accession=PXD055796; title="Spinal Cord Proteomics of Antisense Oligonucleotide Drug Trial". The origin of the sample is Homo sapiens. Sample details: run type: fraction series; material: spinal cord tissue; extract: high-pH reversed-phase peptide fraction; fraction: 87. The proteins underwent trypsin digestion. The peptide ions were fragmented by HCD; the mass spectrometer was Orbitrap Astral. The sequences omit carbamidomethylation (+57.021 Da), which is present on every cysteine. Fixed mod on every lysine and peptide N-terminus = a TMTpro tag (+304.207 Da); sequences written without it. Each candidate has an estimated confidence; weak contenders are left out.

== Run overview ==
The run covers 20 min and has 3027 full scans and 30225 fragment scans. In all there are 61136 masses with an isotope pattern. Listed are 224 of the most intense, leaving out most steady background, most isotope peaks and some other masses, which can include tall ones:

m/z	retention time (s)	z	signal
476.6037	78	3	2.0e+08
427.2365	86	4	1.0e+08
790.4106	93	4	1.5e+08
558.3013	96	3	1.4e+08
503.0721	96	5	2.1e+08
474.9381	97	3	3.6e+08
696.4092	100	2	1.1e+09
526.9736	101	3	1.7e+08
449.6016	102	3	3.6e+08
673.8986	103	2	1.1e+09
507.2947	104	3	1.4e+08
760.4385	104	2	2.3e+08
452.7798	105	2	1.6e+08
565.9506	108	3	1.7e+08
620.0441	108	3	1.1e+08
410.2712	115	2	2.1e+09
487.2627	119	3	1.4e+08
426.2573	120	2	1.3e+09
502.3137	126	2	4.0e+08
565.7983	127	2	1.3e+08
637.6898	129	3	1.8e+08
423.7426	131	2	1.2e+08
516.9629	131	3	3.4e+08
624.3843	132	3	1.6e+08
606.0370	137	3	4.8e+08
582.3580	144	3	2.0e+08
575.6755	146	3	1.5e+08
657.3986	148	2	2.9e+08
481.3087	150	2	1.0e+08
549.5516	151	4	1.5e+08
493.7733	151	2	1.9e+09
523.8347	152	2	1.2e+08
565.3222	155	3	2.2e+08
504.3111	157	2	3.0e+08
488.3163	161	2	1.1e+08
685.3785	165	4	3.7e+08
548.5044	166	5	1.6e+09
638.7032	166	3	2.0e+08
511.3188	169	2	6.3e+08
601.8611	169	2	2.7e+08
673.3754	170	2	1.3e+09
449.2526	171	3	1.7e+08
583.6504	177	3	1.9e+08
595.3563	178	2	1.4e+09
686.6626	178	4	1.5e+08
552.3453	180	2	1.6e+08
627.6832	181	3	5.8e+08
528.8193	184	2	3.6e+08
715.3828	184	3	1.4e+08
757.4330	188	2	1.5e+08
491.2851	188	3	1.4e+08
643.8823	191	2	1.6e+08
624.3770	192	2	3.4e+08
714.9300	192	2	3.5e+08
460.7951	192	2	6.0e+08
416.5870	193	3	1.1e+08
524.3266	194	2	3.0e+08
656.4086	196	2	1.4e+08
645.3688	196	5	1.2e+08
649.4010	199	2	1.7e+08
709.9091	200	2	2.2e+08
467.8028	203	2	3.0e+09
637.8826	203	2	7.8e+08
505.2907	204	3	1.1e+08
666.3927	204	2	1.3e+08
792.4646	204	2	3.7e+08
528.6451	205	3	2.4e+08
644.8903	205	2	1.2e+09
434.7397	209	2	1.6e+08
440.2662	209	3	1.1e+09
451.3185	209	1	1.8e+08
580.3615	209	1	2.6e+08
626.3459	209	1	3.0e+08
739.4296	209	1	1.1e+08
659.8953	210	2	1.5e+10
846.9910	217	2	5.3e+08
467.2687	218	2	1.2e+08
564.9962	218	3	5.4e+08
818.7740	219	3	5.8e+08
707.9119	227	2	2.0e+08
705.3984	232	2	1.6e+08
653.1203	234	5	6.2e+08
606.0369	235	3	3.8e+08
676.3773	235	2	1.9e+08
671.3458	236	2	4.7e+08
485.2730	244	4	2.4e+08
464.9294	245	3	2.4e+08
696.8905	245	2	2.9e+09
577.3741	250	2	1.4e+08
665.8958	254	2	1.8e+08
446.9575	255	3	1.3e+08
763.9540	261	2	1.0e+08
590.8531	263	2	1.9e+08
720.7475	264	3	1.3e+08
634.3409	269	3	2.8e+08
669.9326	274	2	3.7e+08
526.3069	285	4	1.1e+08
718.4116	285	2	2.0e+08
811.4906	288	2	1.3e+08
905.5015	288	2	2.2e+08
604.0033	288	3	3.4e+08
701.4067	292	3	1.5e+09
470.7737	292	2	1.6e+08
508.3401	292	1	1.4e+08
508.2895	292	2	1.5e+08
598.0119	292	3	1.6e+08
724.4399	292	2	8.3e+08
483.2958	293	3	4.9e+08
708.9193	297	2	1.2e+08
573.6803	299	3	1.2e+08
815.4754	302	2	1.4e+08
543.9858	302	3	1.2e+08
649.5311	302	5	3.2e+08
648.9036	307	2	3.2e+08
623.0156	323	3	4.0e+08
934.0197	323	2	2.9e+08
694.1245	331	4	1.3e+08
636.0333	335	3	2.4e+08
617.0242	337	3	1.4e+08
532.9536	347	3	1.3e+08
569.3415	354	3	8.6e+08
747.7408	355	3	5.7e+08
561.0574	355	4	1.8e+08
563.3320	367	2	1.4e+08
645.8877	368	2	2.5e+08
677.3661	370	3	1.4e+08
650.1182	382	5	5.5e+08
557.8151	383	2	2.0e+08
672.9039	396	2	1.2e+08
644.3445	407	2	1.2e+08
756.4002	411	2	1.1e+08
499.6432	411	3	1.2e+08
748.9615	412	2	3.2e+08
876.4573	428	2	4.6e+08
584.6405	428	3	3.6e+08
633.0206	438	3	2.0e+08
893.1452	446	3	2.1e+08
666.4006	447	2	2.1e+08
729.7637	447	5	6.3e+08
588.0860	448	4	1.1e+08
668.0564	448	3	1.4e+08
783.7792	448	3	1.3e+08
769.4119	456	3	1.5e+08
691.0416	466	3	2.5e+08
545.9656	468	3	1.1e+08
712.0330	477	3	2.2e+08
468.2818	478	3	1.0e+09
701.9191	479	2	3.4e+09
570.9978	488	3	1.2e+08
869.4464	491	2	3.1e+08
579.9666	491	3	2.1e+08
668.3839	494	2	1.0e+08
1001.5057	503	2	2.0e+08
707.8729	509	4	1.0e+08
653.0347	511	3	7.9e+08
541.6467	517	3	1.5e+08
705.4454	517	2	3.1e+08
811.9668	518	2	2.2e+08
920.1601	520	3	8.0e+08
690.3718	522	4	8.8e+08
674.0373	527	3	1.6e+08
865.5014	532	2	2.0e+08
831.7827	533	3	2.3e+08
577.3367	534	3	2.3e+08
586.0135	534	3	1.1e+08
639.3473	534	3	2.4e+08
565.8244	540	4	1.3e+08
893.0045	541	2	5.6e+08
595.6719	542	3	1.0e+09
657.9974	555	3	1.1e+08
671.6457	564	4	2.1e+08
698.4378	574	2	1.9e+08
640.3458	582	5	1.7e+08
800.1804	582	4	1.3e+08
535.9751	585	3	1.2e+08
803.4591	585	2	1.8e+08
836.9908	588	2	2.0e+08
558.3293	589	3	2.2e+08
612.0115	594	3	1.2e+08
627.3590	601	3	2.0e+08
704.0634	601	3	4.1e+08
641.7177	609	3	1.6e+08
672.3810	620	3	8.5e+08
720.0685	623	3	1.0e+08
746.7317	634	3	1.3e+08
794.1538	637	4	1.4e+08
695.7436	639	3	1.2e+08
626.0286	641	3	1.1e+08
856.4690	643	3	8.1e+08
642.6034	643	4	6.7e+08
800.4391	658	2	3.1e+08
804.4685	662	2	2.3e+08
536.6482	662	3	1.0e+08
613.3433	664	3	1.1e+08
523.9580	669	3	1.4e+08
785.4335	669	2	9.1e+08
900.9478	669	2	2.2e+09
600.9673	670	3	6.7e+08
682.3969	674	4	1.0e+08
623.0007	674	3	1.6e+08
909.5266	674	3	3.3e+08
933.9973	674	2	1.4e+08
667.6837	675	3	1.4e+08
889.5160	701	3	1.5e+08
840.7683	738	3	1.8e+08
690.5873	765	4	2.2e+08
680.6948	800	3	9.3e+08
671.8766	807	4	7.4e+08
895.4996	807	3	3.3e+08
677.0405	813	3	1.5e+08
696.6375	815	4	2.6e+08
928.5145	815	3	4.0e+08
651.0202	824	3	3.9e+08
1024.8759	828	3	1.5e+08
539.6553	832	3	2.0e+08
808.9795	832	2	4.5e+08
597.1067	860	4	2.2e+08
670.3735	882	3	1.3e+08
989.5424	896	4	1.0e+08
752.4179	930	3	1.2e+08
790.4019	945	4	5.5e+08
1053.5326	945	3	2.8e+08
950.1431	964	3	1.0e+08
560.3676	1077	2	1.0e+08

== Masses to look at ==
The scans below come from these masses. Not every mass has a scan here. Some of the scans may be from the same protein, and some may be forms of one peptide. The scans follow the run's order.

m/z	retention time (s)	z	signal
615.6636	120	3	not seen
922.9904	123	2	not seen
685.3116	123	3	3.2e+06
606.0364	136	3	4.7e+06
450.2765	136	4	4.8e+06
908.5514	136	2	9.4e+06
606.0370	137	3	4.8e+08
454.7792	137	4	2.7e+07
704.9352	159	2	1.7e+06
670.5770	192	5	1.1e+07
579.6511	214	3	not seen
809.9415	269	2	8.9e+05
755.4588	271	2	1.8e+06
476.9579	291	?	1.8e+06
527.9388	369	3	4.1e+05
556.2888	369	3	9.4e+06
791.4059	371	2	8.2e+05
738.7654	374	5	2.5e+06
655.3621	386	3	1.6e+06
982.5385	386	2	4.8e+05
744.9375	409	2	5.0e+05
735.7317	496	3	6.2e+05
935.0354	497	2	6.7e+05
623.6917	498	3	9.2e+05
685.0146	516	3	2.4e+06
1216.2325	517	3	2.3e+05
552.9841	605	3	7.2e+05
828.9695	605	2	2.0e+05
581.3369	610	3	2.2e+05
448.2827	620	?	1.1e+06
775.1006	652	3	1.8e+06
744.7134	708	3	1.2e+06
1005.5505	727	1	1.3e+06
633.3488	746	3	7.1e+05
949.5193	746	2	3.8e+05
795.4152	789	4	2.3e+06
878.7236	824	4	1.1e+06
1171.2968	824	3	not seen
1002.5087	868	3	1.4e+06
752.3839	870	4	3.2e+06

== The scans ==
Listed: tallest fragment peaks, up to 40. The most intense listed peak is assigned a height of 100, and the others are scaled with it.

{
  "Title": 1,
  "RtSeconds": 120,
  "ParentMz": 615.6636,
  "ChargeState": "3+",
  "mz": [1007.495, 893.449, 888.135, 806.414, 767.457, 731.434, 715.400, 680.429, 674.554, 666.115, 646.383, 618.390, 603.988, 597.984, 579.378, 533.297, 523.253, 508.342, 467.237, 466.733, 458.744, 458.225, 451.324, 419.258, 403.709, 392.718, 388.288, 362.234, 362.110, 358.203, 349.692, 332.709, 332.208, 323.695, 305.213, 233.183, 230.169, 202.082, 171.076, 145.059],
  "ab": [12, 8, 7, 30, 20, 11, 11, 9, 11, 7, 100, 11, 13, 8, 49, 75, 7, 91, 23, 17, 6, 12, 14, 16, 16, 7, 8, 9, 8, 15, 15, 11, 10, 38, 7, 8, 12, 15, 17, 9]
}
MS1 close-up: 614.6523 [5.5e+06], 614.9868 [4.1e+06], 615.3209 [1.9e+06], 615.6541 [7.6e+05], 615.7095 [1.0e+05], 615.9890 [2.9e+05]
Annotation: int(SG) at 145.059 | int(SGG) at 202.082 | tag ion at 305.213 | y4-NH3 2+ at 332.208 | int(CSGG) at 362.110 | b1 at 362.234 | b2 at 419.258 | y1 at 451.324 | y2 at 508.342 | b3 at 533.297 | y3 at 579.378 | a4 at 618.390 | b4 at 646.383 | y4 at 680.429 | y5 at 767.457 | b5 at 806.414 | b6 at 893.449 | b8 at 1007.495
Proposed sequence: GGNLCSGGASTAGK (prob. 99%)

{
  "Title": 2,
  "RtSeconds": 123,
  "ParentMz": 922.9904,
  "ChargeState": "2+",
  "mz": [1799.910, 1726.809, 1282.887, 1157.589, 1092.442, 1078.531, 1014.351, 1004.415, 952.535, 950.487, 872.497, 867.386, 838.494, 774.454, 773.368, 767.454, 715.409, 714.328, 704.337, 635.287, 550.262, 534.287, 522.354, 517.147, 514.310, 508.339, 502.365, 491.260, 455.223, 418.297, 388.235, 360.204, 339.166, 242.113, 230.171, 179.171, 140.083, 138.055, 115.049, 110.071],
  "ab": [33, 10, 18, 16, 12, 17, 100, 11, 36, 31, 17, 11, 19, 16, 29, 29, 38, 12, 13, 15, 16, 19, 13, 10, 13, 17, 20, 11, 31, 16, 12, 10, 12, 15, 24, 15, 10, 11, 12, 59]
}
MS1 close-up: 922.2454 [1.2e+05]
Annotation: y2 at 508.339 | y5 at 767.454 | y6 at 838.494 | y8 at 952.535 | b9 at 1078.531
Proposed sequence: GGNLCSGGASTAGK (prob. 90%)

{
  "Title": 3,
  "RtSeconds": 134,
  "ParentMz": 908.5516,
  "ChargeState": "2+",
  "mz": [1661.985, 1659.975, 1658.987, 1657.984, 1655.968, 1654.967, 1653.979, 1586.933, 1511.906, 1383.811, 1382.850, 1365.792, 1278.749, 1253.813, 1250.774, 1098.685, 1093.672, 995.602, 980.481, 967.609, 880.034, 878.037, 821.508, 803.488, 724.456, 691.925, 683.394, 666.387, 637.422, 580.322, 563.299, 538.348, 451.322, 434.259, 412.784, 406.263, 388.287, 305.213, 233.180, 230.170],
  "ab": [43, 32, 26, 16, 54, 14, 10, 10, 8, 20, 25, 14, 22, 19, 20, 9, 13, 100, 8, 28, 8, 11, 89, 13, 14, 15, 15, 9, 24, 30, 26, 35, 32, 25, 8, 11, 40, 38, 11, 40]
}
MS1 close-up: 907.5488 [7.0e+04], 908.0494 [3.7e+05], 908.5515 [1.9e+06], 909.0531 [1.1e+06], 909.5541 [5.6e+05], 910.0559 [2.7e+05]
Annotation: tag ion at 305.213 | a1 at 406.263 | b1 at 434.259 | y1 at 451.322 | y2 at 538.348 | b2 at 563.299 | y3 at 637.422 | b7 2+ at 683.394 | y7 2+ at 691.925 | y4 at 724.456 | y5-H2O at 803.488 | y5 at 821.508 | a3 at 967.609 | b3 at 995.602 | y6 at 1253.813 | b6 at 1278.749 | b7 at 1365.792 | y7 at 1382.850
Proposed sequence: EEKPSVSK (prob. 99%)

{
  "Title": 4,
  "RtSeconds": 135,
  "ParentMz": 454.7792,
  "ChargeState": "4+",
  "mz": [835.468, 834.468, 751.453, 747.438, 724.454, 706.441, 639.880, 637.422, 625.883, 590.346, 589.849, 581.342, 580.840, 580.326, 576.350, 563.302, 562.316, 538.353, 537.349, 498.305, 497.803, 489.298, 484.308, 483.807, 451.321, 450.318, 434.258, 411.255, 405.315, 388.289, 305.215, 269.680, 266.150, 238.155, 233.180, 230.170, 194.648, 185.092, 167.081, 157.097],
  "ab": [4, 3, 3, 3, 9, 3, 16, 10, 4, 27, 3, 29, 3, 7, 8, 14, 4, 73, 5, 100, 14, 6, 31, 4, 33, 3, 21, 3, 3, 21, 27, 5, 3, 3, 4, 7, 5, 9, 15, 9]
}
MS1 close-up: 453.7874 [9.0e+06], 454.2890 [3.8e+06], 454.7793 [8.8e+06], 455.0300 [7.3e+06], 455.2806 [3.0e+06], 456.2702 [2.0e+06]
The same neutral mass as scan 3, at another charge and at about the same time. Shared peaks include that scan's b1, b2, y1, y2, y3 and y4.
Annotation: int(PS-CO) at 157.097 | int(PS-H2O) at 167.081 | int(PS) at 185.092 | y2 2+ at 269.680 | tag ion at 305.215 | y5 2+ at 411.255 | b1 at 434.258 | y1 at 451.321 | b3-H2O 2+ at 489.298 | b3 2+ at 498.305 | y2 at 538.353 | b2 at 563.302 | b5-H2O 2+ at 581.342 | b5 2+ at 590.346 | y3 at 637.422 | b6 2+ at 639.880 | y4-H2O at 706.441 | y4 at 724.454
Proposed sequence: EEKPSVSK (prob. 99%)

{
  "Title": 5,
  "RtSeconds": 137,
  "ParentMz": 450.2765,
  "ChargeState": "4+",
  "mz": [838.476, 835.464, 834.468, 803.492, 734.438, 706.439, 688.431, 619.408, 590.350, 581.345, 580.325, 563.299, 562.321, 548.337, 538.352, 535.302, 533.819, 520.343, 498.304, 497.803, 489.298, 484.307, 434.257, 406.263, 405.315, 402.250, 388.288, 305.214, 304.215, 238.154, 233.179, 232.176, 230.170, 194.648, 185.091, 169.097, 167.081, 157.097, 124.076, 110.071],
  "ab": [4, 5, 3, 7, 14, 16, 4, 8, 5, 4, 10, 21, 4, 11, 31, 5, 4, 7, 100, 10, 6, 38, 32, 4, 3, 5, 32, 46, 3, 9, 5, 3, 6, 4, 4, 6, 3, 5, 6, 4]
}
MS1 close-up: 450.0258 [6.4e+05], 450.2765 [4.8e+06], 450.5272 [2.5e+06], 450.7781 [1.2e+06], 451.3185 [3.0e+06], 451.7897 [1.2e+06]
Against scan 4, the neutral mass is about 18.01 Da lighter. Shared peaks include scan 4's b1, b2, b3 2+ and y2. Moved by the same mass, divided by the ion's charge: scan 4's b5 2+ to 581.345, y4 to 706.439, y5 2+ to 402.250.
Annotation: int(PS[-18.0106]) at 167.081 | int(S[-18.0106]V) at 169.097 | tag ion at 305.214 | y5 2+ at 402.250 | a1 at 406.263 | b1 at 434.257 | b3-H2O 2+ at 489.298 | b3 2+ at 498.304 | y2-H2O at 520.343 | a2 at 535.302 | y2 at 538.352 | b2 at 563.299 | b5 2+ at 581.345 | y3-H2O at 619.408 | y4-H2O at 688.431 | y4 at 706.439 | y5 at 803.492
Proposed sequence: EEKPS[-18.0106]VSK (prob. 55%); EEKPSVS[-18.0106]K (prob. 25%); another sequence or form (prob. 20%)
The peaks do not settle the modification site.

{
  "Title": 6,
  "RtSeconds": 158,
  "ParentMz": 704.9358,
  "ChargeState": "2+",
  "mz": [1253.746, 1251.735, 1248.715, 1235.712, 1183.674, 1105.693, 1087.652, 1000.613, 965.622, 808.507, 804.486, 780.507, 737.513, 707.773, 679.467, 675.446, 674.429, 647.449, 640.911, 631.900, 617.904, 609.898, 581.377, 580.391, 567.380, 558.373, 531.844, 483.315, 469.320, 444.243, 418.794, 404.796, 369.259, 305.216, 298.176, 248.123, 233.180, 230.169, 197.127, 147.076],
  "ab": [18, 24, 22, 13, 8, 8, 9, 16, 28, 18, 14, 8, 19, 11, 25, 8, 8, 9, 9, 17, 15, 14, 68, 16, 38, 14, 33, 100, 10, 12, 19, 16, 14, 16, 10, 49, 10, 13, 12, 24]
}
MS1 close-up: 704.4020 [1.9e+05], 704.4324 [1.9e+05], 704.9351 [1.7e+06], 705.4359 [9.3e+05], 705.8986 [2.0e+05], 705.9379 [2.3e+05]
Annotation: y1 at 147.076 | y2 at 248.123 | int(PVT) at 298.176 | tag ion at 305.216 | y4 at 444.243 | b4 2+ at 531.844 | b5 2+ at 581.377 | b6 2+ at 631.900 | b1 at 737.513 | b3 at 965.622
Proposed sequence: KVEPVTQ (prob. 98%)

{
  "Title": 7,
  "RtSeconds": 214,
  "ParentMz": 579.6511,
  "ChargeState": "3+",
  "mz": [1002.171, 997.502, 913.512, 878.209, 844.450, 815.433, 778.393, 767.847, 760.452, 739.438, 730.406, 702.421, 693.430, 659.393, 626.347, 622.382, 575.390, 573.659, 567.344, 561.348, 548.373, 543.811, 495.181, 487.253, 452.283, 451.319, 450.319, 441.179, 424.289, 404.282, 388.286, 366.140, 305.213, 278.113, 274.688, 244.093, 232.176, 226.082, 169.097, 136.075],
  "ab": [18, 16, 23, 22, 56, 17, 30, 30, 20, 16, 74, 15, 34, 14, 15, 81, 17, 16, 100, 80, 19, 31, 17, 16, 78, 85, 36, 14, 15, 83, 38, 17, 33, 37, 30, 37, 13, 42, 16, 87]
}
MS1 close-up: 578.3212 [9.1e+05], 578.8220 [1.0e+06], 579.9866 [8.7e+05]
Annotation: immonium Y at 136.075 | int(NE-H2O) at 226.082 | int(NE) at 244.093 | int(YN) at 278.113 | tag ion at 305.213 | b1 at 404.282 | int(YYN) at 441.179 | y1 at 451.319 | b2 at 567.344 | y3 at 622.382 | b3 at 730.406 | b4 at 844.450
Proposed sequence: VYYNEAAGNK (prob. 99%)

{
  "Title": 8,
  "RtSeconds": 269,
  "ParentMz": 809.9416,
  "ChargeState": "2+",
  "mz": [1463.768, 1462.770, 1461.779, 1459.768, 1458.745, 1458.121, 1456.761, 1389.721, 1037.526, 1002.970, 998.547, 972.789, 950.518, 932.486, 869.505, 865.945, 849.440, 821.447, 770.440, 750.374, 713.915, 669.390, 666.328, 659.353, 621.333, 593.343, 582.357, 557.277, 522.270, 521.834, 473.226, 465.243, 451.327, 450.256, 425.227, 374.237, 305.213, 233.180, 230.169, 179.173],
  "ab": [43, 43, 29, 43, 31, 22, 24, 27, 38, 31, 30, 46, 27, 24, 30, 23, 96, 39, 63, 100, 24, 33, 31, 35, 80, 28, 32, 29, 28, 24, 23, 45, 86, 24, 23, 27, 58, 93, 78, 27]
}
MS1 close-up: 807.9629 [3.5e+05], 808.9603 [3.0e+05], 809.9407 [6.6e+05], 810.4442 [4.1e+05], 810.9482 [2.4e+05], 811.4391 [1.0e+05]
Annotation: tag ion at 305.213 | b1 at 465.243 | b2 at 522.270 | y2 at 582.357 | a3 at 593.343 | b3 at 621.333 | y3 at 669.390 | b4 at 750.374 | y4 at 770.440 | a5 at 821.447 | b5 at 849.440 | y5 at 869.505 | b6-H2O at 932.486 | y6 at 998.547 | b7 at 1037.526
Proposed sequence: CGVEVTSMK (prob. 99%)

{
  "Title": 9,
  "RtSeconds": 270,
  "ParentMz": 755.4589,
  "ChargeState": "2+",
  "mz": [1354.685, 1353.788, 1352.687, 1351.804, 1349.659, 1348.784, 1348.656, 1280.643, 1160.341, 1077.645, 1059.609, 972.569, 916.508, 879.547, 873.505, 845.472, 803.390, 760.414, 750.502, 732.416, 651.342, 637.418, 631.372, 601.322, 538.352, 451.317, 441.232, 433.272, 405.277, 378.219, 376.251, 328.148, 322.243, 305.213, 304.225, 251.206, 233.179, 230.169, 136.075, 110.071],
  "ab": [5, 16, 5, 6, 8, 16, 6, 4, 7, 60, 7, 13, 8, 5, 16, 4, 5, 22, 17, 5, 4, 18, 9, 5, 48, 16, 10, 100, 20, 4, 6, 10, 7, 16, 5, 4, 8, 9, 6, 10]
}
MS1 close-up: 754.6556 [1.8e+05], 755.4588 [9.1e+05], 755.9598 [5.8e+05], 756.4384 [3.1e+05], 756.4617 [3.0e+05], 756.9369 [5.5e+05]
Annotation: tag ion at 305.213 | int(PTE) at 328.148 | a1 at 405.277 | b1 at 433.272 | int(PTEL) at 441.232 | y1 at 451.317 | y2 at 538.352 | b3 at 631.372 | y3 at 637.418 | a4 at 732.416 | y4 at 750.502 | b4 at 760.414 | b5 at 873.505 | y5 at 879.547 | b6 at 972.569 | b7 at 1059.609 | y7 at 1077.645
Proposed sequence: QPTELVSK (prob. 99%)

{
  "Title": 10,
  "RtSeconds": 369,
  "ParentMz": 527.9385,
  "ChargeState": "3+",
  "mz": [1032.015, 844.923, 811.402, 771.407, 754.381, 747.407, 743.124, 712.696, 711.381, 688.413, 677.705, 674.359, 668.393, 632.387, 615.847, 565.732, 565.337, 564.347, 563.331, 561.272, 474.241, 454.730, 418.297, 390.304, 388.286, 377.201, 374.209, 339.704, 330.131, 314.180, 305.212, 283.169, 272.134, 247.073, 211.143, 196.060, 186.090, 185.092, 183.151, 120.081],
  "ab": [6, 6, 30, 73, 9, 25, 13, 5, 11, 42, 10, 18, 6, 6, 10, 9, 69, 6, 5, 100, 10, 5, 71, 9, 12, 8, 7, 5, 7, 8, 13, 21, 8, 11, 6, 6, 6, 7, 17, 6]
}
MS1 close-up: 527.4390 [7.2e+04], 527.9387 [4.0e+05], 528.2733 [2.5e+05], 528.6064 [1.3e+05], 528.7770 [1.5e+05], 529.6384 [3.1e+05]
Annotation: int(PL-CO) at 183.151 | int(PL) at 211.143 | int(MD) at 247.073 | y2-NH3 at 272.134 | tag ion at 305.212 | y7-H2O 2+ at 377.201 | a1 at 390.304 | b1 at 418.297 | y4 at 474.241 | y5 at 561.272 | b2 at 565.337 | y6 at 674.359 | b4-CH4SO at 747.407 | y7-NH3 at 754.381 | y7 at 771.407 | b4 at 811.402
Proposed sequence: LM[+15.9949]MDPLSGQNR (prob. 99%)

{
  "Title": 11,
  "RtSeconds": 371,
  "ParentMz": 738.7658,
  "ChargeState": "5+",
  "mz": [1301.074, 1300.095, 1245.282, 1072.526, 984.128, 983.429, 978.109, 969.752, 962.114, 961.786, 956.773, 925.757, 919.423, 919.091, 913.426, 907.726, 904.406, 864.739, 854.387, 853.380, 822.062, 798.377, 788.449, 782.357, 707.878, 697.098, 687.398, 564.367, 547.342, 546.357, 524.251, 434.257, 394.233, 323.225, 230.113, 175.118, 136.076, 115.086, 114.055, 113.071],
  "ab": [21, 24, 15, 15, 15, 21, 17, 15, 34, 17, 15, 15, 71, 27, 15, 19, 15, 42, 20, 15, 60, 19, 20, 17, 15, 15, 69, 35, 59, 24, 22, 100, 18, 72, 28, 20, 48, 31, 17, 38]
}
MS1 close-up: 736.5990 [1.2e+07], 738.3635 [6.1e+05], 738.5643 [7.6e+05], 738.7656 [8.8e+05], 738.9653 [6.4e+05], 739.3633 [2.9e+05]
Annotation: none
Proposed sequence: unassigned

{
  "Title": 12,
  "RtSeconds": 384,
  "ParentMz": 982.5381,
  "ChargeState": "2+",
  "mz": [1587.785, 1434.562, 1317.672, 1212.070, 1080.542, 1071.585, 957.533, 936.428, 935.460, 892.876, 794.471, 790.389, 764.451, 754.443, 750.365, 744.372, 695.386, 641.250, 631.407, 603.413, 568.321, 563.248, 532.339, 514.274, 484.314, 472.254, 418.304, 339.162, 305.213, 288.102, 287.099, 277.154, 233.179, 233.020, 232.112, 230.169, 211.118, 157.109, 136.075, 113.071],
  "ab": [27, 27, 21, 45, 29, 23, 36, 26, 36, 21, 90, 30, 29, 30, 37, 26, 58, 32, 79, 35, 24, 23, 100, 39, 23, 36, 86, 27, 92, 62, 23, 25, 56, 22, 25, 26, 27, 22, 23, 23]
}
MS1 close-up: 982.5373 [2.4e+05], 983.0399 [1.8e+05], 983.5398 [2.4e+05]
Compared with scan 7, the neutral mass is about 227.13 Da heavier. Moved by the same mass: that scan's b1 to 631.407 (b3 here), b2 to 794.471 (b4 here), b3 to 957.533 (b5 here), b4 to 1071.585 (b6 here).
Annotation: immonium Y at 136.075 | tag ion at 305.213 | b2 at 532.339 | a3 at 603.413 | b3 at 631.407 | y5 at 764.451 | b4 at 794.471 | b5 at 957.533 | b6 at 1071.585
Proposed sequence: INVYYNEAAGNK (prob. 99%)

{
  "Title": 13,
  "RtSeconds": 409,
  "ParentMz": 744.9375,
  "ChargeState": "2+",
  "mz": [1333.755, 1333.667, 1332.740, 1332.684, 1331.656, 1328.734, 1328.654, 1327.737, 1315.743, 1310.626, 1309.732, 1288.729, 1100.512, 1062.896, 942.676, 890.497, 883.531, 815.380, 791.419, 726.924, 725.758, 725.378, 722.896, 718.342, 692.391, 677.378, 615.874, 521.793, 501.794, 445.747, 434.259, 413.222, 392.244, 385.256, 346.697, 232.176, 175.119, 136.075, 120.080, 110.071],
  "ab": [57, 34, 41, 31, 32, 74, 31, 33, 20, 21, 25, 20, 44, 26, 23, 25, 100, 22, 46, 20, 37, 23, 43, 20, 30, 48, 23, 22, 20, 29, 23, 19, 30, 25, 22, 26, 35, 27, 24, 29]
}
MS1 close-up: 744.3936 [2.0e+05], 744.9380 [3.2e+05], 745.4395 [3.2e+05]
Annotation: y1 at 175.119 | y3 at 385.256 | b1 at 392.244 | b4 at 677.378 | b5 at 791.419 | y8 at 883.531 | b6 at 890.497
Proposed sequence: SVDANVLTPIR (prob. 99%)

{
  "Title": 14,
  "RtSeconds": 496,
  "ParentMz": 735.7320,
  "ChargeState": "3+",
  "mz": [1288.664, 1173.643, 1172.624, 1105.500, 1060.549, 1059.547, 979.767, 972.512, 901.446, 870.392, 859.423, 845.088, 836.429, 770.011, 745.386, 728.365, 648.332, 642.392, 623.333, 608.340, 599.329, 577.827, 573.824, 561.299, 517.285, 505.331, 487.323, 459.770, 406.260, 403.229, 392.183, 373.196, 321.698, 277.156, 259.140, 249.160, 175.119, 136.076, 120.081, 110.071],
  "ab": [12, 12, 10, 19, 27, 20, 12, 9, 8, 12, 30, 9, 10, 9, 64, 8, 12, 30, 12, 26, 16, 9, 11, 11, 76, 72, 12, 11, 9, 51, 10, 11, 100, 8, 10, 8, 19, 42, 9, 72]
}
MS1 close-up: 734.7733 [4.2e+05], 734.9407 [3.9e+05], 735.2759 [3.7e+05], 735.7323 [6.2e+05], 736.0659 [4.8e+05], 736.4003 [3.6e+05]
Annotation: immonium H at 110.071 | immonium Y at 136.076 | y1 at 175.119 | int(YL-CO) at 249.160 | y2-NH3 at 259.140 | int(YL) at 277.156 | b3 2+ at 321.698 | y7 2+ at 373.196 | int(YLD) at 392.183 | b4 2+ at 403.229 | b1 at 406.260 | b5 2+ at 459.770 | b2-H2O at 487.323 | b2 at 505.331 | b6 2+ at 517.285 | y5 at 561.299 | b7 2+ at 573.824 | b8-H2O 2+ at 608.340 | b3 at 642.392 | y6 at 648.332 | y7-NH3 at 728.365 | y7 at 745.386 | y8 at 859.423 | y9 at 972.512 | y10 at 1059.547 | y11 at 1172.624
Proposed sequence: TVHYLDLSLNPSGEVTR (prob. 99%)

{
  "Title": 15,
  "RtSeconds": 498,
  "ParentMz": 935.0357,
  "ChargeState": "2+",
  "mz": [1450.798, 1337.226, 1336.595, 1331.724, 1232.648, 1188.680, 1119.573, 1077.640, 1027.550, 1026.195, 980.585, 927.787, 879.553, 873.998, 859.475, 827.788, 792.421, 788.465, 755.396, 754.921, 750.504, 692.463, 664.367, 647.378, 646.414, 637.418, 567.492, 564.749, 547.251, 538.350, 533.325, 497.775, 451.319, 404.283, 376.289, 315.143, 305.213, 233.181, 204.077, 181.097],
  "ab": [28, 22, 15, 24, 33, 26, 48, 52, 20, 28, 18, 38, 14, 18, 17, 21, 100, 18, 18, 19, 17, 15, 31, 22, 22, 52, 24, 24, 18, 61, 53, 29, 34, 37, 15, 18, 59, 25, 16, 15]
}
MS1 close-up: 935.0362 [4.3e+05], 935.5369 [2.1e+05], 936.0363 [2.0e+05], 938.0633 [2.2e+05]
Relative to scan 9, this peptide measures about 359.15 Da heavier. Recurring here: that scan's y1, y2, y3, y4, y5 and y7. Shifted by that mass: that scan's b1 to 792.421 (b4 here), b4 to 1119.573 (b7 here), b5 to 1232.648 (b8 here), b6 to 1331.724 (b9 here).
Annotation: tag ion at 305.213 | a1 at 376.289 | b1 at 404.283 | y1 at 451.319 | b2 at 533.325 | y2 at 538.350 | y3 at 637.418 | b3 at 664.367 | y4 at 750.504 | b4 at 792.421 | y5 at 879.553 | y6 at 980.585 | y7 at 1077.640 | b7 at 1119.573 | y8-NH3 at 1188.680 | b8 at 1232.648 | b9 at 1331.724
Proposed sequence: VEMQPTELVSK (prob. 99%)

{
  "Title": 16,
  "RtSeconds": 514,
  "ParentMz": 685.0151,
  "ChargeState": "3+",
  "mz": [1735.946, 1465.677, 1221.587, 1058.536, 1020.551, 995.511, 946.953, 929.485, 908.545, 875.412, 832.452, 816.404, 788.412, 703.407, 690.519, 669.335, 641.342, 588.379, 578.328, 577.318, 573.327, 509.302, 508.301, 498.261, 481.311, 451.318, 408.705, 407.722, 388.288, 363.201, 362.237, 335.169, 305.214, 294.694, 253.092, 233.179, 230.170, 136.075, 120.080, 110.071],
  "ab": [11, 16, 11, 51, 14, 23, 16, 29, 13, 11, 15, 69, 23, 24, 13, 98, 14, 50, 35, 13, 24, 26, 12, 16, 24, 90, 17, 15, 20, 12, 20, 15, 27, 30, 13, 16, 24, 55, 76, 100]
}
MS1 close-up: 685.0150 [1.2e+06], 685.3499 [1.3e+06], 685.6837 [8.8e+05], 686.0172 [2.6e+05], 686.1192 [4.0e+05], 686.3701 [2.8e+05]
Annotation: immonium H at 110.071 | immonium F at 120.080 | immonium Y at 136.075 | int(DH) at 253.092 | y2 2+ at 294.694 | tag ion at 305.214 | b1 at 362.237 | y4-H2O 2+ at 407.722 | y1 at 451.318 | a2 at 481.311 | y5 2+ at 498.261 | b2 at 509.302 | y2 at 588.379 | a3 at 641.342 | b3 at 669.335 | y3 at 703.407 | a4 at 788.412 | b4 at 816.404 | y4 at 832.452 | b5 at 929.485 | y5 at 995.511 | b6 at 1058.536 | b7 at 1221.587 | b9 at 1465.677
Proposed sequence: GFCFLEYEDHK (prob. 99%)

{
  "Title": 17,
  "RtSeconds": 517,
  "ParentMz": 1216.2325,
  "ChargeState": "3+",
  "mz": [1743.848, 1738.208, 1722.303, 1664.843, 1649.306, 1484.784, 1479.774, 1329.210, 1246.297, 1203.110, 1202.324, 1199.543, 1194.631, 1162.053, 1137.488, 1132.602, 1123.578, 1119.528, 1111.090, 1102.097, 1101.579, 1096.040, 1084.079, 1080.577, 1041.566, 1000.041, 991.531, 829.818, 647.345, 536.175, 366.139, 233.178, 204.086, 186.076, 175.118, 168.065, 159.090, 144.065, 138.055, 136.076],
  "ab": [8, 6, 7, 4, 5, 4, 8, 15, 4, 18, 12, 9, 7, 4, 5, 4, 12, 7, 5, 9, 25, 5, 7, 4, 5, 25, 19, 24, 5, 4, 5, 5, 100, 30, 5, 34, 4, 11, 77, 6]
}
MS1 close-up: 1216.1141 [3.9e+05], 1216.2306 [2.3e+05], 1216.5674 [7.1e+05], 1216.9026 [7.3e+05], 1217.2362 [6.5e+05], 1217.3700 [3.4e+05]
Annotation: none
Proposed sequence: not identified

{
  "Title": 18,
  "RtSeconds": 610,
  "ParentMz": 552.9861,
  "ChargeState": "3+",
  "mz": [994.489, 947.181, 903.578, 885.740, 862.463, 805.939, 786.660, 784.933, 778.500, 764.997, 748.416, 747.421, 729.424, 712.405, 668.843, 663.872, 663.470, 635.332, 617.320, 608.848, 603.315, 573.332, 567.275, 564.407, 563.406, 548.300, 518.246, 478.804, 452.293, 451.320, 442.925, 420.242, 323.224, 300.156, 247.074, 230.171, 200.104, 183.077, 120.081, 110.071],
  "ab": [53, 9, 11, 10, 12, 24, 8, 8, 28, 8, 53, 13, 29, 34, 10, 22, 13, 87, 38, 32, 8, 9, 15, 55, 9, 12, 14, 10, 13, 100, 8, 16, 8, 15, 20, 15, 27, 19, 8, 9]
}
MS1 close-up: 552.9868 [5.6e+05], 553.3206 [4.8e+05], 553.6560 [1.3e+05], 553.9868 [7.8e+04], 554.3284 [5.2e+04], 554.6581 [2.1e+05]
Annotation: int(MD) at 247.074 | b1 at 420.242 | y1 at 451.320 | b2 at 548.300 | y2 at 564.407 | b3-H2O at 617.320 | b3 at 635.332 | y3 at 663.470 | b4 at 748.416 | y4 at 778.500 | b6 at 994.489
Proposed sequence: DQSIMDVLK (prob. 99%)

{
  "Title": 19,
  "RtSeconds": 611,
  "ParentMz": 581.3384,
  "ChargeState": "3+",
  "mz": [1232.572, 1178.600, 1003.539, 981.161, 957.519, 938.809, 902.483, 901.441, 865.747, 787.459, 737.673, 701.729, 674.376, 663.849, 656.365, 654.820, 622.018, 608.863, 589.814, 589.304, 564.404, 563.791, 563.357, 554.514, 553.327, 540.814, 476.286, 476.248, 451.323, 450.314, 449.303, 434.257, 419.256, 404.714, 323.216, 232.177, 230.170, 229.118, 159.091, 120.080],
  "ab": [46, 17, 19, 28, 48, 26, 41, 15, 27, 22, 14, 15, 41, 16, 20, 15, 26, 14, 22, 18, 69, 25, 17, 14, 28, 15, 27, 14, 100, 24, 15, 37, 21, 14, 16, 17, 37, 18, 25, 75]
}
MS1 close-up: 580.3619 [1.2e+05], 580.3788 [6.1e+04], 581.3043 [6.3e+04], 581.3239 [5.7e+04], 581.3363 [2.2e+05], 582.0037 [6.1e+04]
Annotation: immonium F at 120.080 | b1 at 419.256 | y1 at 451.323 | b2 at 476.286 | y2 at 564.404 | b4-H2O at 656.365 | b4 at 674.376 | b5 at 787.459 | b6 at 902.483 | b8 at 1178.600
Proposed sequence: NGPTLDEFLK (prob. 99%)

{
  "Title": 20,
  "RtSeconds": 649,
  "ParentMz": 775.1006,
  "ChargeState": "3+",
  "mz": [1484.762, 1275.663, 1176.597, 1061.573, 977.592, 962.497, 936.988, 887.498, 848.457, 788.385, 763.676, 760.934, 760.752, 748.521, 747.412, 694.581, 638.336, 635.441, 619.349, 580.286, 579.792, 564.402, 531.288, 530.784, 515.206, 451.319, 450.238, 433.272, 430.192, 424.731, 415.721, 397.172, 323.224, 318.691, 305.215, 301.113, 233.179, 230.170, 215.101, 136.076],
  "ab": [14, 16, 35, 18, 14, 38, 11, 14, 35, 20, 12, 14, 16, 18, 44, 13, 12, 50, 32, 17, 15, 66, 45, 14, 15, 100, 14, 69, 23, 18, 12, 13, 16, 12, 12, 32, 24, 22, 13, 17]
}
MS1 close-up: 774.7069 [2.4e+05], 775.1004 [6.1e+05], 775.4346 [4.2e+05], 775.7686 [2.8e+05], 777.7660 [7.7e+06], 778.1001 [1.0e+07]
Annotation: int(VD) at 215.101 | int(AND) at 301.113 | tag ion at 305.215 | int(TNVD) at 430.192 | b1 at 433.272 | y1 at 451.319 | y2 at 564.402 | b2 at 619.349 | y3 at 635.441 | b3 at 747.412 | y4 at 748.521 | b4 at 848.457 | b5 at 962.497 | y6 at 977.592 | b6 at 1061.573 | b7 at 1176.597 | b8 at 1275.663
Proposed sequence: QWQTNVDVANDLALK (prob. 99%)

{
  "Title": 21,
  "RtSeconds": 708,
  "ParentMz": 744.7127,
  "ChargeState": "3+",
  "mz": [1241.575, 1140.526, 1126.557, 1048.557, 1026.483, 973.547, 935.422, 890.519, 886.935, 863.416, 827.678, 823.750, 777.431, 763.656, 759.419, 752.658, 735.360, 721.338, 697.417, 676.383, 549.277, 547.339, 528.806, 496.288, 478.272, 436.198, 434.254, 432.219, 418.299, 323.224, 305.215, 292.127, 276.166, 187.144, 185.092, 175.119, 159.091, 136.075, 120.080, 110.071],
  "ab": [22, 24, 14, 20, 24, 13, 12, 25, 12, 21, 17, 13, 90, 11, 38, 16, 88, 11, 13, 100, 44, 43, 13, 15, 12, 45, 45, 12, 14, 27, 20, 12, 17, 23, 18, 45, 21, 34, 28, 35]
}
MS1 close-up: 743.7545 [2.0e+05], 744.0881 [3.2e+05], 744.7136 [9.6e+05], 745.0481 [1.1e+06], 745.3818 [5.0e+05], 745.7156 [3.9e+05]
Annotation: immonium Y at 136.075 | immonium W at 159.091 | y1 at 175.119 | y2 at 276.166 | int(YQ) at 292.127 | tag ion at 305.215 | y6 2+ at 432.219 | b1 at 434.254 | y3 at 436.198 | b2 at 547.339 | y4 at 549.277 | b3 at 676.383 | y5 at 735.360 | b4-H2O at 759.419 | b4 at 777.431 | y6 at 863.416 | b5 at 890.519 | b6-H2O at 973.547 | y7 at 1026.483 | y8 at 1140.526 | y9 at 1241.575
Proposed sequence: ELETLTTNYQWLCTR (prob. 99%)

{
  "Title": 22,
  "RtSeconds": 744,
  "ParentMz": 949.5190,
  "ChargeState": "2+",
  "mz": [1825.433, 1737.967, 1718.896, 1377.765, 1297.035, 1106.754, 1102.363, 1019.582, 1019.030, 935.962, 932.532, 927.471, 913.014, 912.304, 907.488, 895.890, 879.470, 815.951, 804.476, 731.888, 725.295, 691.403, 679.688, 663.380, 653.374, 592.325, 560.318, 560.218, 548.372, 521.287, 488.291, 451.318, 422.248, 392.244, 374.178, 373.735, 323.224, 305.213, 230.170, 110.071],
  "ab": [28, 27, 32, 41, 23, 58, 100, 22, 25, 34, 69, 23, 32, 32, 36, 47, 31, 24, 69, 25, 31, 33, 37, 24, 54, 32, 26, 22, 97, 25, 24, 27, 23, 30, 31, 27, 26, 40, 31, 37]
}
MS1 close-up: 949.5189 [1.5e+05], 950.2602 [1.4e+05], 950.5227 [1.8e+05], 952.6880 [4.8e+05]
Annotation: tag ion at 305.213 | b1 at 392.244 | b2 at 521.287 | b3 at 592.325 | y5 at 653.374 | b4 at 691.403 | b5 at 804.476 | y7 at 879.470 | b6 at 932.532 | y12 at 1377.765
Proposed sequence: SEAVLQSPEFAIFR (prob. 99%)

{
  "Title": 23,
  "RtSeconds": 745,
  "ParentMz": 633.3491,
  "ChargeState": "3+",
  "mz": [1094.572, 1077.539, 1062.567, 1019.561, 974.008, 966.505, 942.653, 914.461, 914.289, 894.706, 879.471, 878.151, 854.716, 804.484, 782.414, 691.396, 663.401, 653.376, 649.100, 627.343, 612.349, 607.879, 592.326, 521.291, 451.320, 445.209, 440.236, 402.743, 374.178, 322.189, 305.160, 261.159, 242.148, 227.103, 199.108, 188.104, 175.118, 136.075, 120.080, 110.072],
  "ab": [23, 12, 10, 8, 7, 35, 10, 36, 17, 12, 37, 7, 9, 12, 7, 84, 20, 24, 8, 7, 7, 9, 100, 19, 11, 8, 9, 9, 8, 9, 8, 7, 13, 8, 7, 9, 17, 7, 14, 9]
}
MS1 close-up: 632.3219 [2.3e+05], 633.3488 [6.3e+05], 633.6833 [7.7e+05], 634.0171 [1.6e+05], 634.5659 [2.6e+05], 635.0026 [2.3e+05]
The same neutral mass as scan 22, at another charge and at about the same time. Recurring here: scan 22's b2, b3, b4, b5, y5 and y7.
Annotation: immonium F at 120.080 | y1 at 175.118 | int(PE-CO) at 199.108 | int(PE) at 227.103 | int(LQ) at 242.148 | int(IF) at 261.159 | y2-NH3 at 305.160 | y2 at 322.189 | y7 2+ at 440.236 | int(PEFA) at 445.209 | b2 at 521.291 | b3 at 592.326 | precursor-H2O 3+ at 627.343 | y5 at 653.376 | a4 at 663.401 | b4 at 691.396 | y6 at 782.414 | b5 at 804.484 | y7 at 879.471 | y8 at 966.505 | b7 at 1019.561 | y9-NH3 at 1077.539 | y9 at 1094.572
Proposed sequence: SEAVLQSPEFAIFR (prob. 99%)

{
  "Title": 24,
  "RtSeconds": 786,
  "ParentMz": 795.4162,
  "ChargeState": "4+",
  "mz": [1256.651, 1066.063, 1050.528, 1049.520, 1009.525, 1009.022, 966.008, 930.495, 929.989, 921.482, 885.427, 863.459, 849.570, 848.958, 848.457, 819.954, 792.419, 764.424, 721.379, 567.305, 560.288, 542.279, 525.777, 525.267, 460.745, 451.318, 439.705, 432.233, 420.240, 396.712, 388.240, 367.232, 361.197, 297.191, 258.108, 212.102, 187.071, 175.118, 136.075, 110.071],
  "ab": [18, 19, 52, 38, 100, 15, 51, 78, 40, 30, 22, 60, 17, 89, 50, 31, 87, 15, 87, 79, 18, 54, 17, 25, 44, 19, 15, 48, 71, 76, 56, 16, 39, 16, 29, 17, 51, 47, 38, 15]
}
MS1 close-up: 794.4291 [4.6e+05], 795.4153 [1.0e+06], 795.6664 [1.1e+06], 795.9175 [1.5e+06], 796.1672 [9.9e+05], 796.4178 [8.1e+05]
Annotation: immonium Y at 136.075 | y1 at 175.118 | int(GE) at 187.071 | int(GPG) at 212.102 | int(AGE) at 258.108 | int(PGLV) at 367.232 | y3 at 388.240 | b1 at 420.240 | y5-H2O at 542.279 | y5 at 560.288 | b2 at 567.305 | b4 at 721.379 | a5 at 764.424 | b5 at 792.419 | y16 2+ at 819.954 | y17 2+ at 848.457 | y17 2+ M+1 at 848.958 | b6 at 863.459 | y18-NH3 2+ at 921.482 | y18 2+ at 929.989 | y18 2+ M+1 at 930.495 | y20 2+ at 1009.022 | b8 at 1049.520
Proposed sequence: DFPGAAGEISAYGPGLVSIAVVQDGDGRR (prob. 90%)

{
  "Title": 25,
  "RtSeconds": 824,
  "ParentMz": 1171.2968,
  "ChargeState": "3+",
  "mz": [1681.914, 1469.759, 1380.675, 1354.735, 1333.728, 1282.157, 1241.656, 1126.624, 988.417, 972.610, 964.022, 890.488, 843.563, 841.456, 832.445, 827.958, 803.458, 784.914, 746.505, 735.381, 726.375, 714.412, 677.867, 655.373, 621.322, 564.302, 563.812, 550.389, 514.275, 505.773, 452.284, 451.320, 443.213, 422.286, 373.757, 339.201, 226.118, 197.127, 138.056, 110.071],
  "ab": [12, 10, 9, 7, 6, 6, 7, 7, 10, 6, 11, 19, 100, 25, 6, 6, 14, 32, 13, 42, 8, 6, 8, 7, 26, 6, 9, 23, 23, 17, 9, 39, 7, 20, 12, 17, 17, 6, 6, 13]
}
Annotation: immonium H at 110.071 | int(PV) at 197.127 | int(PQ) at 226.118 | int(LPQ) at 339.201 | y4 2+ at 373.757 | y5 2+ at 422.286 | int(VDID) at 443.213 | y1 at 451.320 | int(LPQI) at 452.284 | b7-NH3 2+ at 505.773 | b7 2+ at 514.275 | y2 at 550.389 | b8 2+ at 563.812 | b9 2+ at 621.322 | b10 2+ at 677.867 | b11-H2O 2+ at 726.375 | b11 2+ at 735.381 | y4 at 746.505 | b12 2+ at 784.914 | b5 at 803.458 | b13-H2O 2+ at 832.445 | b13 2+ at 841.456 | y5 at 843.563 | b6 at 890.488 | y14-NH3 2+ at 964.022 | y6 at 972.610 | b8 at 1126.624 | b9 at 1241.656 | b10 at 1354.735 | b11 at 1469.759 | b13 at 1681.914
Proposed sequence: VNGEVSHVDIDVLPQIICCSEPPVVK (prob. 99%)

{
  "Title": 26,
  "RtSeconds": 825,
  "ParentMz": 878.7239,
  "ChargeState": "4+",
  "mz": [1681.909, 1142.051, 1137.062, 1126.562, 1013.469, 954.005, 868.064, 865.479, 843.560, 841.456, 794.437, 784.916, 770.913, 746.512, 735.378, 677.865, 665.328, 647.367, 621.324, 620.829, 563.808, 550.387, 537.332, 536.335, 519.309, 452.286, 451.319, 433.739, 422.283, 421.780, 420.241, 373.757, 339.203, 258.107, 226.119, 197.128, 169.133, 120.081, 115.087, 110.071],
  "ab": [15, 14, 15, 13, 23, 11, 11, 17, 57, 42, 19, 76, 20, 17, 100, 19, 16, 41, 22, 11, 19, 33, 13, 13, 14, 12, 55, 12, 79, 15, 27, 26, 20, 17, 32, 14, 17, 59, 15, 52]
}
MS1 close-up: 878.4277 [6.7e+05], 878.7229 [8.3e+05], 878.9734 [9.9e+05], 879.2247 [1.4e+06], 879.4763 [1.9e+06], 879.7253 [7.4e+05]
Same neutral mass as scan 25, at another charge and at about the same time. The peaks in common include scan 25's b13, b13 2+, y1, y2, y4, y4 2+, y5 and y5 2+.
Annotation: immonium H at 110.071 | int(PV-CO) at 169.133 | int(PV) at 197.128 | int(PQ) at 226.119 | int(LPQ) at 339.203 | y4 2+ at 373.757 | y5 2+ at 422.283 | y1 at 451.319 | int(LPQI) at 452.286 | y2 at 550.387 | b8 2+ at 563.808 | b9 2+ at 621.324 | b10 2+ at 677.865 | b11 2+ at 735.378 | y4 at 746.512 | b12 2+ at 784.916 | y11-H2O 2+ at 794.437 | b13 2+ at 841.456 | y5 at 843.560 | b15 2+ at 954.005 | b13 at 1681.909
Proposed sequence: VNGEVSHVDIDVLPQIICCSEPPVVK (prob. 85%); another sequence or form (prob. 15%)

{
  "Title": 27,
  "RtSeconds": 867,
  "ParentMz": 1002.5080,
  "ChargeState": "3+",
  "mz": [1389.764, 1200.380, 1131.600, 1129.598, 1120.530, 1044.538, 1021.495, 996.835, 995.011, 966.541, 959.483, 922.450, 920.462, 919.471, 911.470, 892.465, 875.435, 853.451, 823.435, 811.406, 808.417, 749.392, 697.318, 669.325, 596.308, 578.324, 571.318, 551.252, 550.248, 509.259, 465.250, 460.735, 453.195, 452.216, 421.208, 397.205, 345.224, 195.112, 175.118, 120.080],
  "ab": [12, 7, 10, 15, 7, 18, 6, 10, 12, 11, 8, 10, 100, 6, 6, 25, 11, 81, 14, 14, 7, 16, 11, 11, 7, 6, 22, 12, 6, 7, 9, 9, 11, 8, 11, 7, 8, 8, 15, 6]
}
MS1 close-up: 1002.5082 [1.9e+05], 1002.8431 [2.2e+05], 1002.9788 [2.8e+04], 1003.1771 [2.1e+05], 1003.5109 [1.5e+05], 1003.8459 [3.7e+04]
Annotation: immonium F at 120.080 | y1 at 175.118 | int(PP) at 195.112 | y3 at 345.224 | int(PEGI) at 397.205 | int(PPPE) at 421.208 | int(PPEE) at 453.195 | b1 at 465.250 | int(PPPEE) at 550.248 | y5 at 571.318 | b2 at 578.324 | int(PPPEEF) at 697.318 | b4 at 749.392 | y8 at 853.451 | a6 at 892.465 | b6 at 920.462 | y9 at 966.541 | y17 2+ at 995.011 | precursor-NH3 3+ at 996.835 | y10 at 1129.598 | y12 at 1389.764
Proposed sequence: CLGNGNPPPEEFLFYLPGQPEGIR (prob. 99%)

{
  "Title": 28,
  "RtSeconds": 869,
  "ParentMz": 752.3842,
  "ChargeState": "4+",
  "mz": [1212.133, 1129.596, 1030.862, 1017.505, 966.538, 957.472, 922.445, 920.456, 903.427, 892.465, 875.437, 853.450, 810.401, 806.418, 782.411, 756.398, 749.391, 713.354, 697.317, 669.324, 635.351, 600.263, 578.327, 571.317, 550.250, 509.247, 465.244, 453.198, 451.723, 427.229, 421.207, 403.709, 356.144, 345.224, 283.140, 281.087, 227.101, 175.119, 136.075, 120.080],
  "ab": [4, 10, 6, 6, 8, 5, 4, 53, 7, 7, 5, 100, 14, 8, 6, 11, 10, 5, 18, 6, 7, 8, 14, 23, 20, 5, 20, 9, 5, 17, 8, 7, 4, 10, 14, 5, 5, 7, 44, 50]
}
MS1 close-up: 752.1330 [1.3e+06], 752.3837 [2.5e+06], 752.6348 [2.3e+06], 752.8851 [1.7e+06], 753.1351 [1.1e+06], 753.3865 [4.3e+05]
Annotation: immonium F at 120.080 | immonium Y at 136.075 | y1 at 175.119 | int(PE) at 227.101 | int(PGQ) at 283.140 | y3 at 345.224 | int(PEE) at 356.144 | int(PPPE) at 421.207 | y8 2+ at 427.229 | int(PPEE) at 453.198 | b1 at 465.244 | int(PPPEE) at 550.250 | y5 at 571.317 | b2 at 578.327 | int(PPEEF) at 600.263 | b3 at 635.351 | int(PPPEEF) at 697.317 | int(PPEEFL) at 713.354 | b4 at 749.391 | y7 at 756.398 | b5 at 806.418 | y8 at 853.450 | a6 at 892.465 | b6-NH3 at 903.427 | b6 at 920.456 | y9 at 966.538 | b7 at 1017.505 | y10 at 1129.596
Proposed sequence: CLGNGNPPPEEFLFYLPGQPEGIR at M+1 (prob. 99%)

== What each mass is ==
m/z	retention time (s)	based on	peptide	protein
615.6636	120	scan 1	GGNLCSGGASTAGK	UBR3
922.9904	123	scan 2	GGNLCSGGASTAGK	UBR3
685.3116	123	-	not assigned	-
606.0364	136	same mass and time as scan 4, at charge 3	EEKPSVSK	EPB41L2
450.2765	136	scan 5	EEKPS[-18.0106]VSK (uncertain)	EPB41L2, if the peptide is right
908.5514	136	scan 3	EEKPSVSK	EPB41L2
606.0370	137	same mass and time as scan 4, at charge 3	EEKPSVSK	EPB41L2
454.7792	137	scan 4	EEKPSVSK	EPB41L2
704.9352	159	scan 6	KVEPVTQ	EPB41L2
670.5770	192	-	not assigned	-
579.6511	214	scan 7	VYYNEAAGNK	TUBB2A
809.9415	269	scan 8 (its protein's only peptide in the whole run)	CGVEVTSMK	ACSL1 (rests on one peptide)
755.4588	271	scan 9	QPTELVSK	EPB41L2
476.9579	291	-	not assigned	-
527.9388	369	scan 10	LM[+15.9949]MDPLSGQNR	HNRNPR
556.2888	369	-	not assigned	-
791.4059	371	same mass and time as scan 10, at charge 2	LM[+15.9949]MDPLSGQNR	HNRNPR
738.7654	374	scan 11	not assigned	-
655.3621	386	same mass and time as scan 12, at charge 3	INVYYNEAAGNK	TUBB2A
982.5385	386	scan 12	INVYYNEAAGNK	TUBB2A
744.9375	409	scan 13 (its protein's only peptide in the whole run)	SVDANVLTPIR	PODN (rests on one peptide)
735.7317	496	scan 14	TVHYLDLSLNPSGEVTR	ALCAM
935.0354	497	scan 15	VEMQPTELVSK	EPB41L2
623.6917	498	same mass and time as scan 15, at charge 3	VEMQPTELVSK	EPB41L2
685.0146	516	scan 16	GFCFLEYEDHK	HNRNPR (or a close relative)
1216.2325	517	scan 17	not assigned	-
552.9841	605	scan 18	DQSIMDVLK	UBR3
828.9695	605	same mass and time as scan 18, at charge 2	DQSIMDVLK	UBR3
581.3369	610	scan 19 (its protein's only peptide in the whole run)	NGPTLDEFLK	KHNYN (rests on one peptide)
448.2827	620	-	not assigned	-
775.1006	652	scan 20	QWQTNVDVANDLALK	DMD
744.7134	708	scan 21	ELETLTTNYQWLCTR	DMD
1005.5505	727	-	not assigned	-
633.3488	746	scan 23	SEAVLQSPEFAIFR	DMD
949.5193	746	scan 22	SEAVLQSPEFAIFR	DMD
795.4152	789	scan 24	DFPGAAGEISAYGPGLVSIAVVQDGDGRR	EPB41L2
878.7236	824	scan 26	VNGEVSHVDIDVLPQIICCSEPPVVK	EPB41L2
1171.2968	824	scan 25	VNGEVSHVDIDVLPQIICCSEPPVVK	EPB41L2
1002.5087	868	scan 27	CLGNGNPPPEEFLFYLPGQPEGIR	ALCAM
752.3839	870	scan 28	CLGNGNPPPEEFLFYLPGQPEGIR at M+1	ALCAM

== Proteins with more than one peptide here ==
- Scans 1, 2 and 18: 2 peptides of E3 ubiquitin-protein ligase UBR3 (UBR3, Q6ZT12). These scans cover residues 369-377 and 1467-1480 of its 1888 residues.
- Scans 3, 4, 6, 9, 15, 24, 25 and 26: 6 peptides of Band 4.1-like protein 2 (EPB41L2, O43491). These scans cover residues 145-152, 161-171, 566-594, 725-731 and 849-874 of its 1005 residues. Scan 5 may belong here too.
- Scans 7 and 12: 2 peptides of Tubulin beta-2A chain (TUBB2A, Q13885). These scans cover residues 47-58 of its 445 residues.
- Scans 10 and 16: 2 peptides of Heterogeneous nuclear ribonucleoprotein R (HNRNPR, O43390). These scans cover residues 196-206 and 290-300 of its 633 residues. 1 of the peptides could also come from a close relative.
- Scans 14, 27 and 28: 2 peptides of CD166 antigen (ALCAM, Q13740). These scans cover residues 270-293 and 328-344 of its 583 residues.
- Scans 20, 21, 22 and 23: 3 peptides of Dystrophin (DMD, P11532). These scans cover residues 738-751, 1239-1253 and 2632-2646 of its 3685 residues.